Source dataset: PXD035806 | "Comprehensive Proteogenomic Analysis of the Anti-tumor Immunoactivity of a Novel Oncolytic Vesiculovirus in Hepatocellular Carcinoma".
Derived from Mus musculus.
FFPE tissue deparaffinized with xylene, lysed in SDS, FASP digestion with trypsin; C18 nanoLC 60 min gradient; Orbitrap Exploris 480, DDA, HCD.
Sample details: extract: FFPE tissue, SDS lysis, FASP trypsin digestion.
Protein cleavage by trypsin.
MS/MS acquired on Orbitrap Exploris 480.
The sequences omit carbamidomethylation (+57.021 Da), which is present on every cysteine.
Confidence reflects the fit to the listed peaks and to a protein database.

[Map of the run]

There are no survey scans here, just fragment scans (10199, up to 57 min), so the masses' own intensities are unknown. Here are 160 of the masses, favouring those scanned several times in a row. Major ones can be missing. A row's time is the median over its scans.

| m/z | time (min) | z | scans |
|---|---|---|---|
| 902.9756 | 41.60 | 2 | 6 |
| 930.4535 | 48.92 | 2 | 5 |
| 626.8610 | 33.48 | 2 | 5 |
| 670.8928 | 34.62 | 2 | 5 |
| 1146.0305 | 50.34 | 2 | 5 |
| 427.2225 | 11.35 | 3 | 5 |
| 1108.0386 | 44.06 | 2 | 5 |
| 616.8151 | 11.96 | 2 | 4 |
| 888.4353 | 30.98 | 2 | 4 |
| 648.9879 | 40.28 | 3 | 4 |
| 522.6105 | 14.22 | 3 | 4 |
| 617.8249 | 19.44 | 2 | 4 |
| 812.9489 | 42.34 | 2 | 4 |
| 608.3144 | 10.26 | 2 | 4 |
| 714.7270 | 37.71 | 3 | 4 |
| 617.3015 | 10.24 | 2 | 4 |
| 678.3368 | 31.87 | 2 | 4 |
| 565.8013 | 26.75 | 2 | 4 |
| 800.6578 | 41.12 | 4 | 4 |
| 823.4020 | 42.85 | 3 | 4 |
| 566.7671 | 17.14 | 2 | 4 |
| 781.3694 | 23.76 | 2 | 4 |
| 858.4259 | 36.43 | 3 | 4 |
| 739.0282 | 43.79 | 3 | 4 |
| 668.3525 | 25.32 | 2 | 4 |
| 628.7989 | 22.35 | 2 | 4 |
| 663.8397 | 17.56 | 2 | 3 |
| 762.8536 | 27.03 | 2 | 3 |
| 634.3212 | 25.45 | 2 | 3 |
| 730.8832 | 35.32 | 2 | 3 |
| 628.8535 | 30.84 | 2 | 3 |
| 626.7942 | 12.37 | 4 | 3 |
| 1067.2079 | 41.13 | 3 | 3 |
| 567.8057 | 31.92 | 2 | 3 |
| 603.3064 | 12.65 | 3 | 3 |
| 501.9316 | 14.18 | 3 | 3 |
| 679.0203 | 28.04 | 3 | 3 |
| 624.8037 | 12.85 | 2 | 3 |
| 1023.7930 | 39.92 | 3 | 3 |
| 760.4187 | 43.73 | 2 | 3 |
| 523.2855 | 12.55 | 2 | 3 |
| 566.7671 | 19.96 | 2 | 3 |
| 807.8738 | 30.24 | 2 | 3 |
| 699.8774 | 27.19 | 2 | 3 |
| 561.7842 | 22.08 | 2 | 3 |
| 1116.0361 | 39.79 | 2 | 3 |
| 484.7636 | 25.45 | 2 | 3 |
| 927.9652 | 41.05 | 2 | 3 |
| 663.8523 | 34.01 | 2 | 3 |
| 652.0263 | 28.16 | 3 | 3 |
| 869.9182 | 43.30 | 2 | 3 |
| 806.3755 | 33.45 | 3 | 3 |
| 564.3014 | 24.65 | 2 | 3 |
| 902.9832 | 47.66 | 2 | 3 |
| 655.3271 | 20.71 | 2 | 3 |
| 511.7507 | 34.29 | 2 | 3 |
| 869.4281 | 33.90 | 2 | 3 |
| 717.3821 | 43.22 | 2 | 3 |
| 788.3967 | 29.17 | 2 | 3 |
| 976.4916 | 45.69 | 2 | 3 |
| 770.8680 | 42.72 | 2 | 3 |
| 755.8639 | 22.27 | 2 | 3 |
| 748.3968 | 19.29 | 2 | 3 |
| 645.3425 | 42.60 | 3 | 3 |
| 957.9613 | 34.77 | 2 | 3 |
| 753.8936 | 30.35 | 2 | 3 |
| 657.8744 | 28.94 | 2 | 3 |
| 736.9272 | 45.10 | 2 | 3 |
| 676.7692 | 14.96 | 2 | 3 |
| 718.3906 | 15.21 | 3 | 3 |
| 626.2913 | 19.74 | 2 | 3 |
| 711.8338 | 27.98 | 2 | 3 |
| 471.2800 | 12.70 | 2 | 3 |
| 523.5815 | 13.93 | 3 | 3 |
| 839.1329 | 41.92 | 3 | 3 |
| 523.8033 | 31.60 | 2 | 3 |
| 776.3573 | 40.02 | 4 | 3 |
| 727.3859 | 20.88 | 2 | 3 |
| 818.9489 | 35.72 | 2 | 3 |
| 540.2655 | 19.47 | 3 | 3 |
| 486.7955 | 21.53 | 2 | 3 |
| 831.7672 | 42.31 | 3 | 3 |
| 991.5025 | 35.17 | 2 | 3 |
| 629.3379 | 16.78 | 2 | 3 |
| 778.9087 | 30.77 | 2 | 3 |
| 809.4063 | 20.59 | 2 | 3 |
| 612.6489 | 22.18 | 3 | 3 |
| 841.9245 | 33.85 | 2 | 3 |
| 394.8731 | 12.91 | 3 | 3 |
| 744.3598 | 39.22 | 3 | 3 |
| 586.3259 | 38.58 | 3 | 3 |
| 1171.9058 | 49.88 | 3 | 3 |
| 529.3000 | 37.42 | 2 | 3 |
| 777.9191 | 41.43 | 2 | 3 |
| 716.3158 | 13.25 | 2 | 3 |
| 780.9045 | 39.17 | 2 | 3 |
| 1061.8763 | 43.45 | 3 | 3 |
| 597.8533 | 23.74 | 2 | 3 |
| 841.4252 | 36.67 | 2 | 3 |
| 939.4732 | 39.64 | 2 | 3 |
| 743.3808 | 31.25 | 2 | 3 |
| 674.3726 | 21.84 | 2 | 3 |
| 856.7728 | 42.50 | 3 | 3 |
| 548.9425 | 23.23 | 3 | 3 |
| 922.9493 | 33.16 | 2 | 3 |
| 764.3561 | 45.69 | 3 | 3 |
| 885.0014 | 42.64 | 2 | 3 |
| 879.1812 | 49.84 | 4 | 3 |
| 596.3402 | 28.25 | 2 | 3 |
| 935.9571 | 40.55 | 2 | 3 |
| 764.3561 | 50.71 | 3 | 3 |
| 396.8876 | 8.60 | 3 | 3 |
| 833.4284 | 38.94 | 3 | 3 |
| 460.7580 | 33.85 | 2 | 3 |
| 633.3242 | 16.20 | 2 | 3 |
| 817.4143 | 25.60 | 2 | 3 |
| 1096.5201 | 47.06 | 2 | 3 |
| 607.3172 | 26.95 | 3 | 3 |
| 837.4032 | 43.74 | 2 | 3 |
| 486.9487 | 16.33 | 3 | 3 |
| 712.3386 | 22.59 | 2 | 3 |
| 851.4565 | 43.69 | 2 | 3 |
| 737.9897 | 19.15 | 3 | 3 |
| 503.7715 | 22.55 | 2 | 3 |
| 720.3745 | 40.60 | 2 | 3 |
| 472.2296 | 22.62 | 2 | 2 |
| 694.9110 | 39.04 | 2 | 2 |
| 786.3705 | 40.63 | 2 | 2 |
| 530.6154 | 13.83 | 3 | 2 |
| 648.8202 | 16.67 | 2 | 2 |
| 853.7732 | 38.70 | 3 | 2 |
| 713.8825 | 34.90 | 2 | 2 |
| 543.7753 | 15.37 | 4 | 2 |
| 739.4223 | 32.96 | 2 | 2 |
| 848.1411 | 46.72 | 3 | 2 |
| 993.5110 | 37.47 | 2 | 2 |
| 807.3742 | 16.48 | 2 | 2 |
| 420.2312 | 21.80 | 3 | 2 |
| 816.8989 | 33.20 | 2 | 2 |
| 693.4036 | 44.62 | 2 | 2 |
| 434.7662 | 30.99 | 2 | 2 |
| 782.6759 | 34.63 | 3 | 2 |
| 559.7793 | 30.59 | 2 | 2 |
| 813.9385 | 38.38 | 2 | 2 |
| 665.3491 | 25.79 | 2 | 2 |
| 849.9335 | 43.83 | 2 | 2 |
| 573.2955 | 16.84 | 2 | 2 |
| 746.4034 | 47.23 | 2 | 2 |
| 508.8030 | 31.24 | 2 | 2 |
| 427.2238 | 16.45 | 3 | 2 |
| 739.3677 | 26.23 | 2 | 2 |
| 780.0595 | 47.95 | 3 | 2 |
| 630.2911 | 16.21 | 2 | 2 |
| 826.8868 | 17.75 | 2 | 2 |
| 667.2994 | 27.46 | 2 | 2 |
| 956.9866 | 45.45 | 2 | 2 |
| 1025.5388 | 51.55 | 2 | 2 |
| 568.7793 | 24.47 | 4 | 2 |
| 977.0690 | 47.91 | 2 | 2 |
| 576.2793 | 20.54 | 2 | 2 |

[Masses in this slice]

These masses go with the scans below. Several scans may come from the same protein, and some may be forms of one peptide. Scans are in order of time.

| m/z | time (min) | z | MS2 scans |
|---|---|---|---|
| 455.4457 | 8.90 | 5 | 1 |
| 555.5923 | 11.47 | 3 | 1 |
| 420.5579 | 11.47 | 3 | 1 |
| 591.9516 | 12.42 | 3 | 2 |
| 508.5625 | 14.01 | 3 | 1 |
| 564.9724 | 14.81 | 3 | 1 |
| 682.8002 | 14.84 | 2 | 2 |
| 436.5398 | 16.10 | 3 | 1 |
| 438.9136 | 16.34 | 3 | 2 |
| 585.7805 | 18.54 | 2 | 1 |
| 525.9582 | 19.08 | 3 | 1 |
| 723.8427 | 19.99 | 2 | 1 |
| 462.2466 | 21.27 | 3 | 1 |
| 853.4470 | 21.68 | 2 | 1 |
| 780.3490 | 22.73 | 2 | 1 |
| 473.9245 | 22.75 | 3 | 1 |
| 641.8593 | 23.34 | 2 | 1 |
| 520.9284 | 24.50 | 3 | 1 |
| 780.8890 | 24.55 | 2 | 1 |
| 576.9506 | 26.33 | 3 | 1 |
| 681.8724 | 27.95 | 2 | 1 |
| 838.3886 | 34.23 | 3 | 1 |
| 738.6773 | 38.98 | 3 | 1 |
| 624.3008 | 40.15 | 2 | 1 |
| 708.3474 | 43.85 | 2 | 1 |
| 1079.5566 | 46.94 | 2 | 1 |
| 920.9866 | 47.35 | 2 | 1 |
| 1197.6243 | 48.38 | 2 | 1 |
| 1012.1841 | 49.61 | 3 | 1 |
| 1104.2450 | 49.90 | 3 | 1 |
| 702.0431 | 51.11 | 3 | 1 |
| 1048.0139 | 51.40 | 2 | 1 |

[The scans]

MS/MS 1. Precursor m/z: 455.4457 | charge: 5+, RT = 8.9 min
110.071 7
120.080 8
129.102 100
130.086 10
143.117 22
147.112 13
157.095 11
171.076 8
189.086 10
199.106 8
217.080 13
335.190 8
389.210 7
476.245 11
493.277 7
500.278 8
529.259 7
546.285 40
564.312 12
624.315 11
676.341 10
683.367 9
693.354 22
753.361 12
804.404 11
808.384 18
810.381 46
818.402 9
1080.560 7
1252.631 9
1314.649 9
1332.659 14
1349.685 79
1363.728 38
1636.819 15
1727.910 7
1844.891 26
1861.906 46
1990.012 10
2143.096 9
Peak identities:
| m/z | ion |
|---|---|
| 147.112 | y1 |
| 335.190 | y3 |
| 546.285 | y5 |
| 1252.631 | y11 |
| 1349.685 | y12 |
| 818.402 | y15 2+ |
| 1861.906 | y17 |
| 1990.012 | y18 |
| 1080.560 | y20 2+ |
| 1727.910 | b16 |
| 129.102 | y1-H2O |
| 130.086 | y1-NH3 |
| 529.259 | y5-NH3 |
| 1332.659 | y12-NH3 |
| 1844.891 | y17-NH3 |
| 2143.096 | y20-NH3 |
| 143.117 | a2 |
| 171.076 | int(TS-H2O) |
| 189.086 | int(TS) |
| 199.106 | int(PT) |
| 217.080 | int(ES) |
| 110.071 | imm(H) |
ID: LGIKPESAQPHRPTTNPNTSK (prob. 0.90)
From: Cysteine and glycine-rich protein 2 (Csrp2, P97314)

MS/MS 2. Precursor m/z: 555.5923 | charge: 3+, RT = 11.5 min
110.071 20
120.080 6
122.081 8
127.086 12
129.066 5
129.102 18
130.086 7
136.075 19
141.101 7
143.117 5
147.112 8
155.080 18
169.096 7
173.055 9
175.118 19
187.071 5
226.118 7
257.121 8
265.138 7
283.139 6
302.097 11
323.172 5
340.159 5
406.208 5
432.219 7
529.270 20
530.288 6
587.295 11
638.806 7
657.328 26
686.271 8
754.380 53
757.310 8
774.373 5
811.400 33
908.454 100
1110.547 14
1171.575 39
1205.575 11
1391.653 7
Peak identities:
| m/z | ion |
|---|---|
| 175.118 | y1 |
| 432.219 | y4 |
| 529.270 | y5 |
| 265.138 | y5 2+ |
| 657.328 | y7 |
| 754.380 | y8 |
| 811.400 | y9 |
| 406.208 | y9 2+ |
| 908.454 | y10 |
| 173.055 | b2 |
| 302.097 | b3 |
| 686.271 | b8 |
| 757.310 | b9 |
| 127.086 | int(PG-CO) |
| 129.066 | int(AG) |
| 141.101 | int(AP-CO) |
| 155.080 | int(PG) |
| 169.096 | int(AP) |
| 187.071 | int(GE) |
| 226.118 | int(GAP) |
| 257.121 | int(GAQ) |
| 283.139 | int(GAPG) |
| 323.172 | int(APGP) |
ID: DGEAGAQGAPGPAGPAGER (prob. 0.99)
From: Collagen alpha-1(I) chain (Col1a1, P11087)

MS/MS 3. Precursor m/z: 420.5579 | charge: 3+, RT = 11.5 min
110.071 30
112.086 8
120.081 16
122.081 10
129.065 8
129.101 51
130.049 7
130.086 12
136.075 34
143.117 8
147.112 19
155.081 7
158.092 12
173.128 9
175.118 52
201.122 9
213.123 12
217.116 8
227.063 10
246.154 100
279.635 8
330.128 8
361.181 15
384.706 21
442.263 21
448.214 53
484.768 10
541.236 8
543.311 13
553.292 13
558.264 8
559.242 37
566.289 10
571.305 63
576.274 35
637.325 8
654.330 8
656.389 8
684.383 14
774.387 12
Peak identities:
| m/z | ion |
|---|---|
| 175.118 | y1 |
| 246.154 | y2 |
| 361.181 | y3 |
| 448.214 | y4 |
| 576.274 | y5 |
| 442.263 | b4 |
| 571.305 | b5 |
| 684.383 | b6 |
| 158.092 | y1-NH3 |
| 558.264 | y5-H2O |
| 559.242 | y5-NH3 |
| 279.635 | y5-H2O 2+ |
| 213.123 | b4-NH3 2+ |
| 553.292 | b5-H2O |
| 543.311 | a5 |
| 656.389 | a6 |
| 330.128 | int(EAE) |
| 112.086 | imm(R-NH3) |
ID: KLEAELQSDAR (prob. 0.99)
From: N-myc-interactor (Nmi, O35309)

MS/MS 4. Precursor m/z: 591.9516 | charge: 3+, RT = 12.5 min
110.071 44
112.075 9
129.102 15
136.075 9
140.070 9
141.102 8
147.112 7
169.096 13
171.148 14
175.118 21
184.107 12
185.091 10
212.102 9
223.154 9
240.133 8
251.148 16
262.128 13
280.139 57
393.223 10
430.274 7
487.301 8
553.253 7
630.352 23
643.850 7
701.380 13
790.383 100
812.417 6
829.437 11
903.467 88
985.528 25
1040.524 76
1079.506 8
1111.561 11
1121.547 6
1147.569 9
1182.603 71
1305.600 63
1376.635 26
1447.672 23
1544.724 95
Peak identities:
| m/z | ion |
|---|---|
| 175.118 | y1 |
| 1079.506 | y8 |
| 1305.600 | y10 |
| 1376.635 | y11 |
| 1447.672 | y12 |
| 1544.724 | y13 |
| 212.102 | b2-H2O |
| 240.133 | int(PAA) |
| 136.075 | imm(Y) |
ID: QTPAAPETEEEPYRR (prob. 0.90)
From: Metaxin-1 (Mtx1, P47802)
Probable co-eluting peptide: AAHLCAEAALR/2 at m/z 591.81, with b3 280.139, b4 393.223, y4 430.274, b5 553.253, y6 630.352, y7 790.383, y8 903.467, y9 1040.524, y10 1111.561

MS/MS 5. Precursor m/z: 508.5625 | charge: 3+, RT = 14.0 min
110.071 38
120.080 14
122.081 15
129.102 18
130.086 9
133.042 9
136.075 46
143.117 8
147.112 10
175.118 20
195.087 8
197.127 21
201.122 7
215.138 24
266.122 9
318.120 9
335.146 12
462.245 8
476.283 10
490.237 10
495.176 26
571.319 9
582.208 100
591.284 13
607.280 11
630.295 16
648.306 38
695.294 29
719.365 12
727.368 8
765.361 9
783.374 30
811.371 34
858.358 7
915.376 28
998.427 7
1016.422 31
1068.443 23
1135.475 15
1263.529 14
Peak identities:
| m/z | ion |
|---|---|
| 175.118 | y1 |
| 335.146 | y2 |
| 495.176 | y3 |
| 582.208 | y4 |
| 695.294 | y5 |
| 858.358 | y6 |
| 915.376 | y7 |
| 1016.422 | y8 |
| 318.120 | y2-NH3 |
| 1135.475 | y9-H2O |
| 1263.529 | y11-H2O |
| 490.237 | b5-H2O |
| 591.284 | b6-H2O |
| 648.306 | b7-H2O |
| 811.371 | b8-H2O |
| 215.138 | a2 |
| 195.087 | int(GH) |
| 201.122 | int(LS) |
| 266.122 | int(AGH) |
| 110.071 | imm(H) |
| 133.042 | imm(C(cam)) |
| 136.075 | imm(Y) |
ID: ELAGHTGYLSCCR (prob. 0.99)
From: Guanine nucleotide-binding protein G(I)/G(S)/G(T) subunit beta-1 (Gnb1, P62874)

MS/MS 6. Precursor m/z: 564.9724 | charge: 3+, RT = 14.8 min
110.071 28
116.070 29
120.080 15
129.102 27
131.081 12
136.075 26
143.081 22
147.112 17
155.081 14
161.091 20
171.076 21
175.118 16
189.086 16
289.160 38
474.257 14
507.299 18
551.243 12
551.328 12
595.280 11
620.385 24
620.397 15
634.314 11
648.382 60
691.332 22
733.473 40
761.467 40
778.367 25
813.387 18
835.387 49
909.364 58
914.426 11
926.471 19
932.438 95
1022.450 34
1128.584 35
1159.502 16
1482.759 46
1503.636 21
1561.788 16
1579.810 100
Peak identities:
| m/z | ion |
|---|---|
| 147.112 | y1 |
| 634.314 | y7 |
| 691.332 | y8 |
| 778.367 | y9 |
| 835.387 | y10 |
| 932.438 | y11 |
| 1482.759 | y16 |
| 1579.810 | y17 |
| 551.328 | b5 |
| 648.382 | b6 |
| 761.467 | b7 |
| 129.102 | y1-H2O |
| 914.426 | y11-H2O |
| 1561.788 | y17-H2O |
| 620.385 | a6 |
| 733.473 | a7 |
| 155.081 | int(PG) |
ID: LPSRPPLPGSGGSQSGAK (prob. 0.99)
From: Protein phosphatase methylesterase 1 (Ppme1, Q8BVQ5)

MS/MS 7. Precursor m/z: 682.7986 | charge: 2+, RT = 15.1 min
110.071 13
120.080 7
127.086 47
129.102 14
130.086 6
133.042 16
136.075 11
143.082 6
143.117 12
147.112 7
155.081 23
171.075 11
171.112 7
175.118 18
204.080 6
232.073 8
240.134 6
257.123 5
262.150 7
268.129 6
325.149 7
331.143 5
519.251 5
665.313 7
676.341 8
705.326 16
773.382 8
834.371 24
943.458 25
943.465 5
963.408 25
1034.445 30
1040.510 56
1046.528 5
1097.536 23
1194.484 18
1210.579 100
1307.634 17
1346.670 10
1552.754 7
Peak identities:
| m/z | ion |
|---|---|
| 175.118 | y1 |
| 262.150 | y2 |
| 519.251 | y4 |
| 705.326 | y5 |
| 834.371 | y6 |
| 963.408 | y7 |
| 1034.445 | y8 |
| 1194.484 | y9 |
| 171.112 | b2 |
| 331.143 | b3 |
| 143.117 | a2 |
| 133.042 | imm(C(cam)) |
ID: VACAEEWQESR (prob. 0.99)
From: TIP41-like protein (Tiprl, Q8BH58)

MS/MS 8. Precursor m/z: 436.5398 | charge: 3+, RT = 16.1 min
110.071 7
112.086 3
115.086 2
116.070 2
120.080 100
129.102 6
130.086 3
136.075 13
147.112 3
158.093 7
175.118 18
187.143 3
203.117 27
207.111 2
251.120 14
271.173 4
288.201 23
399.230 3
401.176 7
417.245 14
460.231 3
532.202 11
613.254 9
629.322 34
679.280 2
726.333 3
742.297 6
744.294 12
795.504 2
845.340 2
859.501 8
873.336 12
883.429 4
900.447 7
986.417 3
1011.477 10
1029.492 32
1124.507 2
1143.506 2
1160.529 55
Peak identities:
| m/z | ion |
|---|---|
| 175.118 | y1 |
| 288.201 | y2 |
| 417.245 | y3 |
| 629.322 | y5 |
| 900.447 | y7 |
| 1029.492 | y8 |
| 1160.529 | y9 |
| 679.280 | b5 |
| 158.093 | y1-NH3 |
| 271.173 | y2-NH3 |
| 399.230 | y3-H2O |
| 726.333 | y6-H2O |
| 883.429 | y7-NH3 |
| 1011.477 | y8-H2O |
| 1143.506 | y9-NH3 |
| 251.120 | a2 |
| 401.176 | int(ERD) |
| 112.086 | imm(R-NH3) |
| 120.080 | imm(F) |
ID: FMERDPDELR (prob. 0.99)
From: Ubiquitin carboxyl-terminal hydrolase isozyme L3 (Uchl3, Q9JKB1) (or a close relative)

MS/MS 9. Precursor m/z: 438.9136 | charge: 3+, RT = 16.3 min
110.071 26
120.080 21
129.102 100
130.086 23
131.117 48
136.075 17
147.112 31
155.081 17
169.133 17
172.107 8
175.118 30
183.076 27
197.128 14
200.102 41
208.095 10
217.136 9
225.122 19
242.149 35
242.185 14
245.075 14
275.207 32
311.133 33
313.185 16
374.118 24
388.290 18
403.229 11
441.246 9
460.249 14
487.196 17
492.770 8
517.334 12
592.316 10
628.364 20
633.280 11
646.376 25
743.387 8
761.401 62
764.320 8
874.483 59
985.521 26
Peak identities:
| m/z | ion |
|---|---|
| 147.112 | y1 |
| 275.207 | y2 |
| 388.290 | y3 |
| 517.334 | y4 |
| 646.376 | y5 |
| 761.401 | y6 |
| 874.483 | y7 |
| 242.149 | b2 |
| 313.185 | b3 |
| 441.246 | b4 |
| 129.102 | y1-H2O |
| 130.086 | y1-NH3 |
| 628.364 | y5-H2O |
| 743.387 | y6-H2O |
| 985.521 | y8-NH3 |
| 492.770 | y8-H2O 2+ |
| 592.316 | y10-H2O 2+ |
| 225.122 | b2-NH3 |
| 172.107 | int(QA-CO) |
| 200.102 | int(QA) |
| 242.185 | int(LK) |
| 245.075 | int(DE) |
| 374.118 | int(DEE) |
ID: LQAQLDEELKK (prob. 0.99)
From: Polyunsaturated fatty acid lipoxygenase ALOX15 (Alox15, P39654)

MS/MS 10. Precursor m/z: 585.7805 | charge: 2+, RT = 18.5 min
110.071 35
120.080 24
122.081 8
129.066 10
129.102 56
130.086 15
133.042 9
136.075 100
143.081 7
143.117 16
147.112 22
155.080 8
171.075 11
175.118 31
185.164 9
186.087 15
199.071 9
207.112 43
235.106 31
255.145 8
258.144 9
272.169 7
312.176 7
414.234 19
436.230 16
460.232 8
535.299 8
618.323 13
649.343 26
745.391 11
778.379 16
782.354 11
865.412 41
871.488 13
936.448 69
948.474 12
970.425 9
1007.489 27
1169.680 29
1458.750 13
Peak identities:
| m/z | ion |
|---|---|
| 175.118 | y1 |
| 436.230 | y3 |
| 535.299 | y4 |
| 649.343 | y5 |
| 778.379 | y6 |
| 865.412 | y7 |
| 936.448 | y8 |
| 1007.489 | y9 |
| 235.106 | b2 |
| 207.112 | a2 |
| 143.081 | int(AA) |
| 120.080 | imm(F) |
| 136.075 | imm(Y) |
ID: YAASENVFNR (prob. 0.99)
From: Serine/threonine-protein phosphatase 4 regulatory subunit 1 (Ppp4r1, Q8K2V1)

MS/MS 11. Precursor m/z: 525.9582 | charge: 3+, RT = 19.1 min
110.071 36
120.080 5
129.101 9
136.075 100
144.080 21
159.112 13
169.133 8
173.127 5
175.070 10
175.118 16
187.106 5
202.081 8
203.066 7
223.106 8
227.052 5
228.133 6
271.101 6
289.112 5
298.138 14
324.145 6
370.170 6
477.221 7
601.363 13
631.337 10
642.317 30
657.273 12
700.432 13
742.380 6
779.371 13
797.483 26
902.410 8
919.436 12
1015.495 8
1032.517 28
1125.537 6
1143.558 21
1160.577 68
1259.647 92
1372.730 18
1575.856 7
Peak identities:
| m/z | ion |
|---|---|
| 175.118 | y1 |
| 601.363 | y5 |
| 700.432 | y6 |
| 797.483 | y7 |
| 642.317 | b6 |
| 779.371 | b7 |
| 1575.856 | p |
| 110.071 | imm(H) |
ID: RLEAGDHPVELLAR (prob. 0.90)
From: SPARC (Sparc, P07214)

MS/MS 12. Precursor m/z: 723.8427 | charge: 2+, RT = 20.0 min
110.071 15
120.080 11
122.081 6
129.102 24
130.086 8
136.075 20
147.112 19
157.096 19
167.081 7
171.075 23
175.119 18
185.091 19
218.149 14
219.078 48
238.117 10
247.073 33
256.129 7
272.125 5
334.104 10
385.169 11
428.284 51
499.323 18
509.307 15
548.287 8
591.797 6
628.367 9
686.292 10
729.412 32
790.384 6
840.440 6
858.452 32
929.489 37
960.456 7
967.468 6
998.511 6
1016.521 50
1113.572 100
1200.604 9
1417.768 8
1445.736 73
Peak identities:
| m/z | ion |
|---|---|
| 147.112 | y1 |
| 218.149 | y2 |
| 428.284 | y4 |
| 499.323 | y5 |
| 628.367 | y6 |
| 729.412 | y7 |
| 858.452 | y8 |
| 929.489 | y9 |
| 1016.521 | y10 |
| 1113.572 | y11 |
| 1200.604 | y12 |
| 247.073 | b2 |
| 334.104 | b3 |
| 129.102 | y1-H2O |
| 130.086 | y1-NH3 |
| 840.440 | y8-H2O |
| 998.511 | y10-H2O |
| 548.287 | y11-H2O 2+ |
| 591.797 | y12-H2O 2+ |
| 219.078 | a2 |
| 157.096 | int(SP-CO) |
| 167.081 | int(SP-H2O) |
| 185.091 | int(SP) |
| 238.117 | int(PSA-H2O) |
| 256.129 | int(PSA) |
| 272.125 | int(SPS) |
| 385.169 | int(PSAE) |
ID: DMSPSAETEAPLAK (prob. 0.99)
From: Microtubule-associated protein 4 (Map4, P27546)

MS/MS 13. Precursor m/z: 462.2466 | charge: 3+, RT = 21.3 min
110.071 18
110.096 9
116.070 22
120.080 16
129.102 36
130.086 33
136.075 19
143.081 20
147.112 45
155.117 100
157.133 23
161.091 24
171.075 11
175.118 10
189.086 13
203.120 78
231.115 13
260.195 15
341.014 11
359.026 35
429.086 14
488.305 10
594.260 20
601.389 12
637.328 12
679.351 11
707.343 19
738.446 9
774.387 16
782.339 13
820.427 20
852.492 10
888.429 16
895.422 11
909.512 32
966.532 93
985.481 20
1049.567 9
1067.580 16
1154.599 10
Peak identities:
| m/z | ion |
|---|---|
| 147.112 | y1 |
| 260.195 | y2 |
| 488.305 | y4 |
| 601.389 | y5 |
| 738.446 | y6 |
| 852.492 | y8 |
| 909.512 | y9 |
| 966.532 | y10 |
| 1067.580 | y11 |
| 1154.599 | y12 |
| 231.115 | b2 |
| 129.102 | y1-H2O |
| 130.086 | y1-NH3 |
| 1049.567 | y11-H2O |
| 203.120 | a2 |
| 161.091 | int(ST-CO) |
| 171.075 | int(ST-H2O) |
| 189.086 | int(ST) |
| 110.071 | imm(H) |
ID: VMSTGGGGHLDLLK (prob. 0.99)
From: Polyunsaturated fatty acid lipoxygenase ALOX15 (Alox15, P39654)

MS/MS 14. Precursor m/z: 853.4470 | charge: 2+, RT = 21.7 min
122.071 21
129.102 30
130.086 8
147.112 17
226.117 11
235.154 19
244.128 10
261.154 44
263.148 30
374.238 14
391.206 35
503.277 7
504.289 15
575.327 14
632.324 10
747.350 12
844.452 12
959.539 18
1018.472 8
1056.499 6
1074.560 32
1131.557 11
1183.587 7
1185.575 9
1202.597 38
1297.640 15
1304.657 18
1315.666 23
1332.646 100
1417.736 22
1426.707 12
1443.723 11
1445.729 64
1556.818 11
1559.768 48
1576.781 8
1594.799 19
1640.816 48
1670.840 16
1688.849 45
Peak identities:
| m/z | ion |
|---|---|
| 147.112 | y1 |
| 374.238 | y4 |
| 632.324 | y7 |
| 1074.560 | b10 |
| 1131.557 | b11 |
| 1332.646 | b13 |
| 1559.768 | b16 |
| 129.102 | y1-H2O |
| 130.086 | y1-NH3 |
| 1304.657 | a13 |
ID: QIPPLGPQENGNSGGIK (prob. 0.90)
From: Ras-related protein Rab-31 (Rab31, Q921E2)

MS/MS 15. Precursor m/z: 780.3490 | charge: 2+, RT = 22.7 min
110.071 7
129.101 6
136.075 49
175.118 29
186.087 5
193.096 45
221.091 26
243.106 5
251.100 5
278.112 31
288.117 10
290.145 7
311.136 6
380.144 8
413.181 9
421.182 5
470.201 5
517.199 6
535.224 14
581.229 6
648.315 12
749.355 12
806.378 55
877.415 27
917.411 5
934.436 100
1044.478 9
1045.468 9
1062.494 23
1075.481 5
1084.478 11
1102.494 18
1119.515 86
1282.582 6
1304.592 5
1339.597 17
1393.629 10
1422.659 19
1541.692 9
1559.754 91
Peak identities:
| m/z | ion |
|---|---|
| 175.118 | y1 |
| 290.145 | y2 |
| 421.182 | y3 |
| 535.224 | y4 |
| 648.315 | y5 |
| 749.355 | y6 |
| 806.378 | y7 |
| 877.415 | y8 |
| 934.436 | y9 |
| 1062.494 | y10 |
| 1119.515 | y11 |
| 1282.582 | y12 |
| 1339.597 | y13 |
| 221.091 | b2 |
| 278.112 | b3 |
| 917.411 | y9-NH3 |
| 1044.478 | y10-H2O |
| 1045.468 | y10-NH3 |
| 1102.494 | y11-NH3 |
| 193.096 | a2 |
| 186.087 | int(GQ) |
| 243.106 | int(GQG) |
| 136.075 | imm(Y) |
ID: GYGYGQGAGTLNMDR (prob. 0.99)
From: Cysteine and glycine-rich protein 2 (Csrp2, P97314)

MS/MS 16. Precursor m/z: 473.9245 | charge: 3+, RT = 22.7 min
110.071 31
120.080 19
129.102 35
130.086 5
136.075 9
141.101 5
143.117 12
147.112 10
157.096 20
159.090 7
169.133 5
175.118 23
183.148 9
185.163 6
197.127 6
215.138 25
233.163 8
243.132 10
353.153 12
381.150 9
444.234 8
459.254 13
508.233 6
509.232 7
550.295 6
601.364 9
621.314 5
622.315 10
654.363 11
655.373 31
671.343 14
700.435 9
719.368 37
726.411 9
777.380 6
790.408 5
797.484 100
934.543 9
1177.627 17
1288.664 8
Compared with scan 11, this peptide measures about 156.10 Da lighter. Shared peaks include scan 11's y1, y5, y6 and y7.
Peak identities:
| m/z | ion |
|---|---|
| 175.118 | y1 |
| 601.364 | y5 |
| 700.435 | y6 |
| 797.484 | y7 |
| 934.543 | y8 |
| 1177.627 | y11 |
| 243.132 | b2 |
| 1288.664 | y12-H2O |
| 215.138 | a2 |
| 169.133 | int(PV-CO) |
| 197.127 | int(PV) |
| 381.150 | int(AGDH) |
| 110.071 | imm(H) |
ID: LEAGDHPVELLAR (prob. 0.99)
From: SPARC (Sparc, P07214)

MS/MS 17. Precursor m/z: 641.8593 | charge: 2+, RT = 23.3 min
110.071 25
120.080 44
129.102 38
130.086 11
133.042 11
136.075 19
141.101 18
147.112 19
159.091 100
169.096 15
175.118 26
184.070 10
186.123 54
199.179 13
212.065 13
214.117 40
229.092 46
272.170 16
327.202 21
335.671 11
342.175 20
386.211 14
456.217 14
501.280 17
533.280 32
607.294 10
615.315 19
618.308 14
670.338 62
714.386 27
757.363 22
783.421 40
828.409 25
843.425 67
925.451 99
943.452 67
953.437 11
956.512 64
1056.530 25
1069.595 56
Peak identities:
| m/z | ion |
|---|---|
| 175.118 | y1 |
| 501.280 | y4 |
| 615.315 | y5 |
| 714.386 | y6 |
| 843.425 | y7 |
| 956.512 | y8 |
| 1069.595 | y9 |
| 214.117 | b2 |
| 327.202 | b3 |
| 386.211 | y3-H2O |
| 186.123 | a2 |
ID: NVLIEVNPQTR (prob. 0.99)
From: Ribosomal RNA small subunit methyltransferase NEP1 (Emg1, O35130)

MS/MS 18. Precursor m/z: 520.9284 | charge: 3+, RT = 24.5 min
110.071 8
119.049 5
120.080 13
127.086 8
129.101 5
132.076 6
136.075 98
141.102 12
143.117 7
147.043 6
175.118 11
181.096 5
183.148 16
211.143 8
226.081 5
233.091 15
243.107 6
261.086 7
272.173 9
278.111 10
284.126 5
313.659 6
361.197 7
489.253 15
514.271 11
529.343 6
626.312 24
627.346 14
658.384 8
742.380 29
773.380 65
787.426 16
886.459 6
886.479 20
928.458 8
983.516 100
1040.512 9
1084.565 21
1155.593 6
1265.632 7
Peak identities:
| m/z | ion |
|---|---|
| 175.118 | y1 |
| 361.197 | y2 |
| 489.253 | y3 |
| 626.312 | y4 |
| 313.659 | y4 2+ |
| 773.380 | y5 |
| 886.459 | y6 |
| 983.516 | y7 |
| 1084.565 | y8 |
| 1155.593 | y9 |
| 278.111 | b2 |
| 1265.632 | y10-H2O |
| 261.086 | b2-NH3 |
| 183.148 | int(PI-CO) |
| 211.143 | int(PI) |
| 243.107 | int(NQ) |
| 110.071 | imm(H) |
| 120.080 | imm(F) |
| 136.075 | imm(Y) |
ID: YNQATPIFHQWR (prob. 0.99)
From: Vasodilator-stimulated phosphoprotein (Vasp, P70460)

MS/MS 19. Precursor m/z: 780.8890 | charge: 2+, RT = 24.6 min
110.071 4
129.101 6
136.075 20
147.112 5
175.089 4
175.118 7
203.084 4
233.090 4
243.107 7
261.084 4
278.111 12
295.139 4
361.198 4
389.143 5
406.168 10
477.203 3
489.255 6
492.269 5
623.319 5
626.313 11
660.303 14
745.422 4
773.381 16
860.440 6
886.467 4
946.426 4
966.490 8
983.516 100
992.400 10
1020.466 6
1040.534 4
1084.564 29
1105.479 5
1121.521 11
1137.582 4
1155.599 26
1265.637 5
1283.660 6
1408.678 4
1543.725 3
Same neutral mass as scan 18, at another charge and at about the same time. The peaks in common include scan 18's y2, y3, y4, y5, y6, y7, y8 and y9.
Peak identities:
| m/z | ion |
|---|---|
| 175.118 | y1 |
| 361.198 | y2 |
| 489.255 | y3 |
| 626.313 | y4 |
| 773.381 | y5 |
| 886.467 | y6 |
| 983.516 | y7 |
| 492.269 | y7 2+ |
| 1084.564 | y8 |
| 1155.599 | y9 |
| 1283.660 | y10 |
| 278.111 | b2 |
| 406.168 | b3 |
| 477.203 | b4 |
| 966.490 | y7-NH3 |
| 1137.582 | y9-H2O |
| 1265.637 | y10-H2O |
| 261.084 | b2-NH3 |
| 389.143 | b3-NH3 |
| 243.107 | int(NQ) |
| 110.071 | imm(H) |
| 136.075 | imm(Y) |
ID: YNQATPIFHQWR (prob. 0.99)
From: Vasodilator-stimulated phosphoprotein (Vasp, P70460)

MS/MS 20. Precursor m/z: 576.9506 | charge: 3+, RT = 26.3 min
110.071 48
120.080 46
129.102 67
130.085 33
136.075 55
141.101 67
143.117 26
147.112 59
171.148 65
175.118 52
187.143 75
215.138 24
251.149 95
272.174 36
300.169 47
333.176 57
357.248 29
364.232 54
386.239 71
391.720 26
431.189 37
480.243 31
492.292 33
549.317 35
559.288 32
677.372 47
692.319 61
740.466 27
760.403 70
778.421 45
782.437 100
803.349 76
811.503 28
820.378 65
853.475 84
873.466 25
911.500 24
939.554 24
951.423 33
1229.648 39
Peak identities:
| m/z | ion |
|---|---|
| 147.112 | y1 |
| 333.176 | y3 |
| 480.243 | y4 |
| 692.319 | y6 |
| 820.378 | y7 |
| 951.423 | y8 |
| 251.149 | b2 |
| 364.232 | b3 |
| 492.292 | b4 |
| 549.317 | b5 |
| 677.372 | b6 |
| 778.421 | b7 |
| 129.102 | y1-H2O |
| 130.085 | y1-NH3 |
| 559.288 | y5-H2O |
| 803.349 | y7-NH3 |
| 760.403 | b7-H2O |
| 431.189 | int(PFGE) |
| 110.071 | imm(H) |
| 120.080 | imm(F) |
ID: LHLQGQTMQDPFGEK (prob. 0.99)
From: Ubiquitin-conjugating enzyme E2 Z (Ube2z, Q3UE37)

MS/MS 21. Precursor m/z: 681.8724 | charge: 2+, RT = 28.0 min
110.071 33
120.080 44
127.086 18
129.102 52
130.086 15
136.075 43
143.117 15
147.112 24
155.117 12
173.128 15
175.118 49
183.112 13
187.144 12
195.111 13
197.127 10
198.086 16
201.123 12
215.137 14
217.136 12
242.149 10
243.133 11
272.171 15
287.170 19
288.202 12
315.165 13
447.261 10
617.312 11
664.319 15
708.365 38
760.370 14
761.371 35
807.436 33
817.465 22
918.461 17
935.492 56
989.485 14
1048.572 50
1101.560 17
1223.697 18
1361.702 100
Peak identities:
| m/z | ion |
|---|---|
| 175.118 | y1 |
| 708.365 | y5 |
| 807.436 | y6 |
| 935.492 | y7 |
| 1048.572 | y8 |
| 315.165 | b4 |
| 918.461 | y7-NH3 |
| 198.086 | b3-H2O |
| 287.170 | a4 |
| 136.075 | imm(Y) |
ID: GTGVIQVYEIQR (prob. 0.90)
From: Dynein axonemal assembly factor 10 (Dnaaf10, Q8BGF3)

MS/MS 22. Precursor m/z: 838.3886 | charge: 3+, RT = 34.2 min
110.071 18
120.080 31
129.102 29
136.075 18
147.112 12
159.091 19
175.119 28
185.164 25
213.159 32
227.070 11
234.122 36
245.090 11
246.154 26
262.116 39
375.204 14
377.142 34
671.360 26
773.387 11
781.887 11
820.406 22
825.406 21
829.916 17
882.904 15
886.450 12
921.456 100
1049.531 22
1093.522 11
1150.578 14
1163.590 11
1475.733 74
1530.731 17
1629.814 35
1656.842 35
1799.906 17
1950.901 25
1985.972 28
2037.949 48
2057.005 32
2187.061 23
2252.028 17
Peak identities:
| m/z | ion |
|---|---|
| 175.119 | y1 |
| 921.456 | y7 |
| 1163.590 | y9 |
| 1475.733 | y12 |
| 781.887 | y13 2+ |
| 825.406 | y14 2+ |
| 882.904 | y15 2+ |
| 1950.901 | y16 |
| 2037.949 | y17 |
| 2252.028 | y19 |
| 262.116 | b2 |
| 377.142 | b3 |
| 245.090 | b2-NH3 |
| 234.122 | a2 |
| 120.080 | imm(F) |
| 136.075 | imm(Y) |
| 159.091 | imm(W) |
ID: NFDVSWDSSPNTNKPCLNVYR (prob. 0.99)
From: Mast cell carboxypeptidase A (Cpa3, P15089)

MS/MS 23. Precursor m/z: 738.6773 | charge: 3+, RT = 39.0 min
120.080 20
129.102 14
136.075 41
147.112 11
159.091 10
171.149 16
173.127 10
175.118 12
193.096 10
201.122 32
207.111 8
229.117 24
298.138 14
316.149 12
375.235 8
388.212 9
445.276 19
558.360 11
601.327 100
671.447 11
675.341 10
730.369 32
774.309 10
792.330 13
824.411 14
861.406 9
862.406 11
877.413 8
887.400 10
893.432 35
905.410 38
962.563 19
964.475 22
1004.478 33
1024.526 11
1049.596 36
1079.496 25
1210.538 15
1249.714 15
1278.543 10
Peak identities:
| m/z | ion |
|---|---|
| 175.118 | y1 |
| 375.235 | y3 |
| 601.327 | y5 |
| 730.369 | y6 |
| 893.432 | y7 |
| 964.475 | y8 |
| 1079.496 | y9 |
| 1210.538 | y10 |
| 792.330 | b7 |
| 905.410 | b8 |
| 1004.478 | b9 |
| 774.309 | b7-H2O |
| 887.400 | b8-H2O |
| 877.413 | a8 |
| 173.127 | int(IS-CO) |
| 201.122 | int(IS) |
| 120.080 | imm(F) |
| 136.075 | imm(Y) |
ID: FFDHSGTLVMDAYEPEISR (prob. 0.99)
From: Signal peptidase complex subunit 2 (Spcs2, Q9CYN2)
Probable co-eluting peptide: VESLSYQLLGLQK/2 at m/z 739.42, with y1 147.112, b2 229.117, b3 316.149, y4 445.276, y5 558.360, y8 962.563, y9 1049.596, y11 1249.714

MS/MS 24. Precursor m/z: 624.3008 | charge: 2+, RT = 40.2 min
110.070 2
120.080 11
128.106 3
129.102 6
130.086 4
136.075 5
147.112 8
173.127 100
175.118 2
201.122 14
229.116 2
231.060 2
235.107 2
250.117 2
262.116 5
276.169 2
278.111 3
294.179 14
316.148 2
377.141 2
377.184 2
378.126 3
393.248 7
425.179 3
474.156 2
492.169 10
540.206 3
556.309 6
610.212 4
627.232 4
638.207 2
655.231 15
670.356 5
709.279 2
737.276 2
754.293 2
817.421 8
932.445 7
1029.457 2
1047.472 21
Peak identities:
| m/z | ion |
|---|---|
| 147.112 | y1 |
| 294.179 | y2 |
| 393.248 | y3 |
| 556.309 | y4 |
| 670.356 | y5 |
| 817.421 | y6 |
| 932.445 | y7 |
| 1047.472 | y8 |
| 201.122 | b2 |
| 316.148 | b3 |
| 129.102 | y1-H2O |
| 130.086 | y1-NH3 |
| 276.169 | y2-H2O |
| 1029.457 | y8-H2O |
| 173.127 | a2 |
| 229.116 | int(LD) |
| 231.060 | int(DD) |
| 250.117 | int(NY-CO) |
| 262.116 | int(FN) |
| 278.111 | int(NY) |
| 377.141 | int(DFN) |
| 378.126 | int(DDF) |
| 425.179 | int(FNY) |
| 492.169 | int(DDFN) |
| 540.206 | int(DFNY) |
| 120.080 | imm(F) |
| 136.075 | imm(Y) |
ID: SLDDFNYVFK (prob. 0.99)
From: Polyunsaturated fatty acid lipoxygenase ALOX15 (Alox15, P39654)

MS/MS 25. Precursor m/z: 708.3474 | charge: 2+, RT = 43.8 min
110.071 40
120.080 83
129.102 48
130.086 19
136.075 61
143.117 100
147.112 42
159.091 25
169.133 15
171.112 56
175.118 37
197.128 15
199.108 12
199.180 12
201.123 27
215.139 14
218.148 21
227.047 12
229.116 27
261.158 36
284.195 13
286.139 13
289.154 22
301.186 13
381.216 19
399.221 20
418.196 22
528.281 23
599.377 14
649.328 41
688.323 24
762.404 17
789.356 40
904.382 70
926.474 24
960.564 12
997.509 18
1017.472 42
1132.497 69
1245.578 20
Peak identities:
| m/z | ion |
|---|---|
| 147.112 | y1 |
| 218.148 | y2 |
| 381.216 | y3 |
| 528.281 | y4 |
| 789.356 | y6 |
| 904.382 | y7 |
| 1017.472 | y8 |
| 1132.497 | y9 |
| 1245.578 | y10 |
| 171.112 | b2 |
| 284.195 | b3 |
| 399.221 | b4 |
| 129.102 | y1-H2O |
| 130.086 | y1-NH3 |
| 201.123 | y2-NH3 |
| 143.117 | a2 |
| 229.116 | int(LD) |
| 120.080 | imm(F) |
| 136.075 | imm(Y) |
ID: GLLDIDTCFYAK (prob. 0.99)
From: Polyunsaturated fatty acid lipoxygenase ALOX15 (Alox15, P39654)

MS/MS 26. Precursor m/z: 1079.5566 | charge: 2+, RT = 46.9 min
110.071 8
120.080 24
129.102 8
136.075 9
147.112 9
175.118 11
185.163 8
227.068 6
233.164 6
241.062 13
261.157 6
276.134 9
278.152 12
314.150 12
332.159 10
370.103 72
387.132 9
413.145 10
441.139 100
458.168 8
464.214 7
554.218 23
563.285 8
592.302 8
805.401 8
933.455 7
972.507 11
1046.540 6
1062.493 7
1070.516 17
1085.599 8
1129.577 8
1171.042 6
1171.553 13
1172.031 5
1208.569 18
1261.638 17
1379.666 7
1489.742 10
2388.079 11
Peak identities:
| m/z | ion |
|---|---|
| 147.112 | y1 |
| 278.152 | y2 |
| 464.214 | y4 |
| 563.285 | y5 |
| 805.401 | y7 |
| 933.455 | y8 |
| 1046.540 | y9 |
| 1261.638 | y11 |
| 1489.742 | y13 |
| 129.102 | y1-H2O |
| 1129.577 | y10-H2O |
| 185.163 | a2 |
ID: VIQGDGVDINTLQEIVEGMK (prob. 0.90)
From: Nicotinamide phosphoribosyltransferase (Nampt, Q99KQ4)

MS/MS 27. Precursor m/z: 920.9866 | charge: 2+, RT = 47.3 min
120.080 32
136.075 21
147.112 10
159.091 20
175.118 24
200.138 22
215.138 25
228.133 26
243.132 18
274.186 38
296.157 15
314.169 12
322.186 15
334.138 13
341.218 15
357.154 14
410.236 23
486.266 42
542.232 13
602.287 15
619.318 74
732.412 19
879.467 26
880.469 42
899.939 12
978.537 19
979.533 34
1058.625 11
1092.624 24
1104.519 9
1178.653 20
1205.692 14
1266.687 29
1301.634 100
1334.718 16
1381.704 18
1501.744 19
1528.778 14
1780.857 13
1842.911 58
Peak identities:
| m/z | ion |
|---|---|
| 175.118 | y1 |
| 274.186 | y2 |
| 486.266 | y4 |
| 1104.519 | y9 |
| 602.287 | y10 2+ |
| 228.133 | b2 |
| 341.218 | b3 |
| 410.236 | b4-H2O |
| 879.467 | b8-H2O |
| 880.469 | b8-NH3 |
| 978.537 | b9-H2O |
| 979.533 | b9-NH3 |
| 1092.624 | b10-NH3 |
| 200.138 | a2 |
ID: NLLSLPVCVLMDPDVR (prob. 0.90); else EIAFDSSLVFIPAEFR (prob. 0.05)
Different peptides fit this precursor.
From: Neutrophil cytosol factor 4 (Ncf4, P97369)

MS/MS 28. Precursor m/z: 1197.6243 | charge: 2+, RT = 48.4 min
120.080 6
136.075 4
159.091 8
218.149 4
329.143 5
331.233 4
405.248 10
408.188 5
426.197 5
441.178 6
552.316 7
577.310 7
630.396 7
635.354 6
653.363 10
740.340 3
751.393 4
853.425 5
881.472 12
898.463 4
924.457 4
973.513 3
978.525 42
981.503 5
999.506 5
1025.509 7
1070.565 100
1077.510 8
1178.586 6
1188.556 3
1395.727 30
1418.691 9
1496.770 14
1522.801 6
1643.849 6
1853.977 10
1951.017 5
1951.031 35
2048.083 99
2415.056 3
Peak identities:
| m/z | ion |
|---|---|
| 218.149 | y2 |
| 331.233 | y3 |
| 630.396 | y5 |
| 973.513 | y8 |
| 1070.565 | y9 |
| 1395.727 | y12 |
| 1496.770 | y13 |
| 1643.849 | y14 |
| 1853.977 | y16 |
| 1951.031 | y17 |
| 2048.083 | y18 |
| 751.393 | b8 |
| 898.463 | b9 |
| 999.506 | b10 |
| 329.143 | b4-H2O |
| 426.197 | b5-H2O |
| 981.503 | b10-H2O |
| 405.248 | int(PPPI) |
| 441.178 | int(DPPM) |
| 552.316 | int(PPPIF) |
| 653.363 | int(PPPIFT) |
| 740.340 | int(PPMDWL) |
| 120.080 | imm(F) |
| 159.091 | imm(W) |
ID: TGSTPPPIFTPLDPPMDWLLAK (prob. 0.99)
From: Polyunsaturated fatty acid lipoxygenase ALOX15 (Alox15, P39654)

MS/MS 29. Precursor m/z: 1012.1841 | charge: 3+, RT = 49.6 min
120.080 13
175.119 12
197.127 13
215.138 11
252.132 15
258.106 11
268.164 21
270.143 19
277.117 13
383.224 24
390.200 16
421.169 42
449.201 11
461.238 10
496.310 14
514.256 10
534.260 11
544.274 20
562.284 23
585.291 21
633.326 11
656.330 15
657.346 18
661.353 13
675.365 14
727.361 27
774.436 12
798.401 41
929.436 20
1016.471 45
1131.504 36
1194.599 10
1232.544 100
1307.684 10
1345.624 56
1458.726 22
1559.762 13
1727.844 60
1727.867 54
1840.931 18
Peak identities:
| m/z | ion |
|---|---|
| 175.119 | y1 |
| 514.256 | y4 |
| 585.291 | y5 |
| 656.330 | y6 |
| 727.361 | y7 |
| 798.401 | y8 |
| 929.436 | y9 |
| 1016.471 | y10 |
| 1131.504 | y11 |
| 1232.544 | y12 |
| 1345.624 | y13 |
| 1458.726 | y14 |
| 1559.762 | y15 |
| 1727.867 | y17 |
| 1840.931 | y18 |
| 215.138 | b2 |
| 562.284 | b5 |
| 675.365 | b6 |
| 774.436 | b7 |
| 1194.599 | b10 |
| 1307.684 | b11 |
| 197.127 | b2-H2O |
| 268.164 | b3-H2O |
| 544.274 | b5-H2O |
| 252.132 | int(PAT-H2O) |
| 258.106 | int(EQ) |
| 270.143 | int(PAT) |
| 277.117 | int(FE) |
| 390.200 | int(FEL) |
| 421.169 | int(YEQ) |
| 449.201 | int(TAFE) |
| 461.238 | int(AFEL) |
| 496.310 | int(PATLI) |
| 120.080 | imm(F) |
ID: LTAFELVYEQIPATLITDSMAAAAMAHR (prob. 0.99)
From: Methylthioribose-1-phosphate isomerase (Mri1, Q9CQT1)

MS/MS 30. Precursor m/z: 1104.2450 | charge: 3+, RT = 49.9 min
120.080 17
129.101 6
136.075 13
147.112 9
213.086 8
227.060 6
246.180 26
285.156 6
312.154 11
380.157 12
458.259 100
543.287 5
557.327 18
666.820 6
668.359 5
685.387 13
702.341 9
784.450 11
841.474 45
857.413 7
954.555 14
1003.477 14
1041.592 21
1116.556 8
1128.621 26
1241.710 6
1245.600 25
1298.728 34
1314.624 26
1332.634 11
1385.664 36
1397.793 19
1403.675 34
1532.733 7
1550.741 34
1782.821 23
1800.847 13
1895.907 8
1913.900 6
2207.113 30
Peak identities:
| m/z | ion |
|---|---|
| 147.112 | y1 |
| 246.180 | y2 |
| 458.259 | y4 |
| 557.327 | y5 |
| 685.387 | y6 |
| 784.450 | y7 |
| 841.474 | y8 |
| 954.555 | y9 |
| 1041.592 | y10 |
| 1128.621 | y11 |
| 1241.710 | y12 |
| 1298.728 | y13 |
| 1397.793 | y14 |
| 543.287 | b5 |
| 1003.477 | b9 |
| 1116.556 | b10 |
| 1245.600 | b11 |
| 1332.634 | b12 |
| 666.820 | b12 2+ |
| 1403.675 | b13 |
| 702.341 | b13 2+ |
| 1550.741 | b14 |
| 857.413 | b15 2+ |
| 1800.847 | b16 |
| 1913.900 | b17 |
| 129.101 | y1-H2O |
| 668.359 | y6-NH3 |
| 1314.624 | b12-H2O |
| 1385.664 | b13-H2O |
| 1532.733 | b14-H2O |
| 1782.821 | b16-H2O |
| 1895.907 | b17-H2O |
| 213.086 | int(PD) |
| 285.156 | int(GVQ) |
| 312.154 | int(VPD) |
| 120.080 | imm(F) |
| 136.075 | imm(Y) |
ID: ASLDRPFTDLESAFYSIVGLSSLGVQVPDVK (prob. 0.99)
From: Dolichyl-diphosphooligosaccharide--protein glycosyltransferase subunit 2 (Rpn2, Q9DBG6)

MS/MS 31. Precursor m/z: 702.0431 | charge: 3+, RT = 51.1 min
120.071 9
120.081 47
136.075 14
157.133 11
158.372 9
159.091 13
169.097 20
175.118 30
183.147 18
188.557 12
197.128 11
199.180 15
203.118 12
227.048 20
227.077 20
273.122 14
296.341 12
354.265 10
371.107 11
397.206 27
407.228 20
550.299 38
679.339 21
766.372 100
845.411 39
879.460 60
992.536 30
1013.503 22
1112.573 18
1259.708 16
Peak identities:
| m/z | ion |
|---|---|
| 175.118 | y1 |
| 550.299 | y4 |
| 679.339 | y5 |
| 766.372 | y6 |
| 879.460 | y7 |
| 992.536 | y8 |
| 1259.708 | y11 |
| 845.411 | b8 |
| 1013.503 | b10 |
| 1112.573 | b11 |
| 273.122 | y2-NH3 |
| 169.097 | int(PA) |
| 397.206 | int(PLGE) |
| 120.081 | imm(F) |
ID: FGMLPLGEPAVLISEFLDR (prob. 0.90)
From: Zinc finger C3HC-type protein 1 (Zc3hc1, Q80YV2)

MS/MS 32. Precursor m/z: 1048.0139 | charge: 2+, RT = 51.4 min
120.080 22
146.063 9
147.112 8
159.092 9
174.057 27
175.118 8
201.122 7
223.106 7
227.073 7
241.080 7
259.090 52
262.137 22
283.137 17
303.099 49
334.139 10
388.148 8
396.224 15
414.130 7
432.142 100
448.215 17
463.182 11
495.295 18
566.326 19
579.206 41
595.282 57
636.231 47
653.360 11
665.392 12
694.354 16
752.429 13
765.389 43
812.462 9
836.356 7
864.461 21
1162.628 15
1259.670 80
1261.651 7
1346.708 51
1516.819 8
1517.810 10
Peak identities:
| m/z | ion |
|---|---|
| 147.112 | y1 |
| 262.137 | y2 |
| 448.215 | y3 |
| 595.282 | y4 |
| 694.354 | y5 |
| 765.389 | y6 |
| 864.461 | y7 |
| 1162.628 | y10 |
| 1259.670 | y11 |
| 1346.708 | y12 |
| 1516.819 | y14 |
| 174.057 | b1 |
| 303.099 | b2 |
| 432.142 | b3 |
| 579.206 | b4 |
| 636.231 | b5 |
| 836.356 | b7 |
| 414.130 | b3-H2O |
| 146.063 | a1 |
| 201.122 | int(IS) |
| 241.080 | int(EE-H2O) |
| 259.090 | int(EE) |
| 283.137 | int(PGQ) |
| 334.139 | int(EFG) |
| 396.224 | int(PGQL) |
| 463.182 | int(EEFG) |
| 566.326 | int(PGQLVA) |
| 120.080 | imm(F) |
| 159.092 | imm(W) |
| 1517.810 | y14 iso1 |
ID: (+42.01)-MEEFGISPGQLVAVFWDK (prob. 0.99)
From: Anamorsin (Ciapin1, Q8WTY4)

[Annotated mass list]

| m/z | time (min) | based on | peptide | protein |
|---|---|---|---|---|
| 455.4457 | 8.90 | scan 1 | LGIKPESAQPHRPTTNPNTSK | Csrp2 |
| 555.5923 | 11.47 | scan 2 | DGEAGAQGAPGPAGPAGER | Col1a1 |
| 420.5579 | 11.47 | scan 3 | KLEAELQSDAR | Nmi |
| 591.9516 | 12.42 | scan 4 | QTPAAPETEEEPYRR | Mtx1 |
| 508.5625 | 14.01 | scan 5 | ELAGHTGYLSCCR | Gnb1 |
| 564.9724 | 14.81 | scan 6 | LPSRPPLPGSGGSQSGAK | Ppme1 |
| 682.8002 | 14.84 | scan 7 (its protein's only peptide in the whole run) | VACAEEWQESR | Tiprl (rests on one peptide) |
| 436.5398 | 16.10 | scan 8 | FMERDPDELR | Uchl3 (or a close relative) |
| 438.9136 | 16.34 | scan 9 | LQAQLDEELKK | Alox15 |
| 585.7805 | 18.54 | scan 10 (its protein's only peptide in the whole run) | YAASENVFNR | Ppp4r1 (rests on one peptide) |
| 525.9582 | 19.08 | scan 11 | RLEAGDHPVELLAR | Sparc |
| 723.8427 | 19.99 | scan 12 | DMSPSAETEAPLAK | Map4 |
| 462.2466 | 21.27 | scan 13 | VMSTGGGGHLDLLK | Alox15 |
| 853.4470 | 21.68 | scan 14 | QIPPLGPQENGNSGGIK | Rab31 |
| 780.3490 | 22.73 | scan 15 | GYGYGQGAGTLNMDR | Csrp2 |
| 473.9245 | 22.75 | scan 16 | LEAGDHPVELLAR | Sparc |
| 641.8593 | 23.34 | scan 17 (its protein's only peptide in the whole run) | NVLIEVNPQTR | Emg1 (rests on one peptide) |
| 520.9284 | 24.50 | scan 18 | YNQATPIFHQWR | Vasp |
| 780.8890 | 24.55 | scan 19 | YNQATPIFHQWR | Vasp |
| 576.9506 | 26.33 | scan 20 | LHLQGQTMQDPFGEK | Ube2z |
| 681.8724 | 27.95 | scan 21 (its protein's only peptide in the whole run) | GTGVIQVYEIQR | Dnaaf10 (rests on one peptide) |
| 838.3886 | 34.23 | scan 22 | NFDVSWDSSPNTNKPCLNVYR | Cpa3 |
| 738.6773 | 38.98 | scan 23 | FFDHSGTLVMDAYEPEISR | Spcs2 |
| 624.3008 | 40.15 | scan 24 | SLDDFNYVFK | Alox15 |
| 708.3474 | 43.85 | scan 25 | GLLDIDTCFYAK | Alox15 |
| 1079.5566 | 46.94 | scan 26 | VIQGDGVDINTLQEIVEGMK | Nampt |
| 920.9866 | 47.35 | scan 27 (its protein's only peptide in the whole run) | NLLSLPVCVLMDPDVR | Ncf4 (rests on one peptide) |
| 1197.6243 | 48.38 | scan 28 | TGSTPPPIFTPLDPPMDWLLAK | Alox15 |
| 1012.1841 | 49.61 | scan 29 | LTAFELVYEQIPATLITDSMAAAAMAHR | Mri1 |
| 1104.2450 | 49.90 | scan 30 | ASLDRPFTDLESAFYSIVGLSSLGVQVPDVK | Rpn2 |
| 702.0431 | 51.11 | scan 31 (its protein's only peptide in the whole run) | FGMLPLGEPAVLISEFLDR | Zc3hc1 (rests on one peptide) |
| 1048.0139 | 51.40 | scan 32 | (+42.01)-MEEFGISPGQLVAVFWDK | Ciapin1 |

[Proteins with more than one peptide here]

- Scans 1 and 15: 2 peptides of Cysteine and glycine-rich protein 2 (Csrp2, P97314). These scans cover residues 70-84 and 88-108 of its 193 residues.
- Scans 9, 13, 24, 25 and 28: 5 peptides of Polyunsaturated fatty acid lipoxygenase ALOX15 (Alox15, P39654). These scans cover residues 200-209, 261-271, 324-345, 418-431 and 452-463 of its 663 residues.
- Scans 11 and 16: 2 peptides of SPARC (Sparc, P07214). These scans cover residues 204-217 of its 302 residues.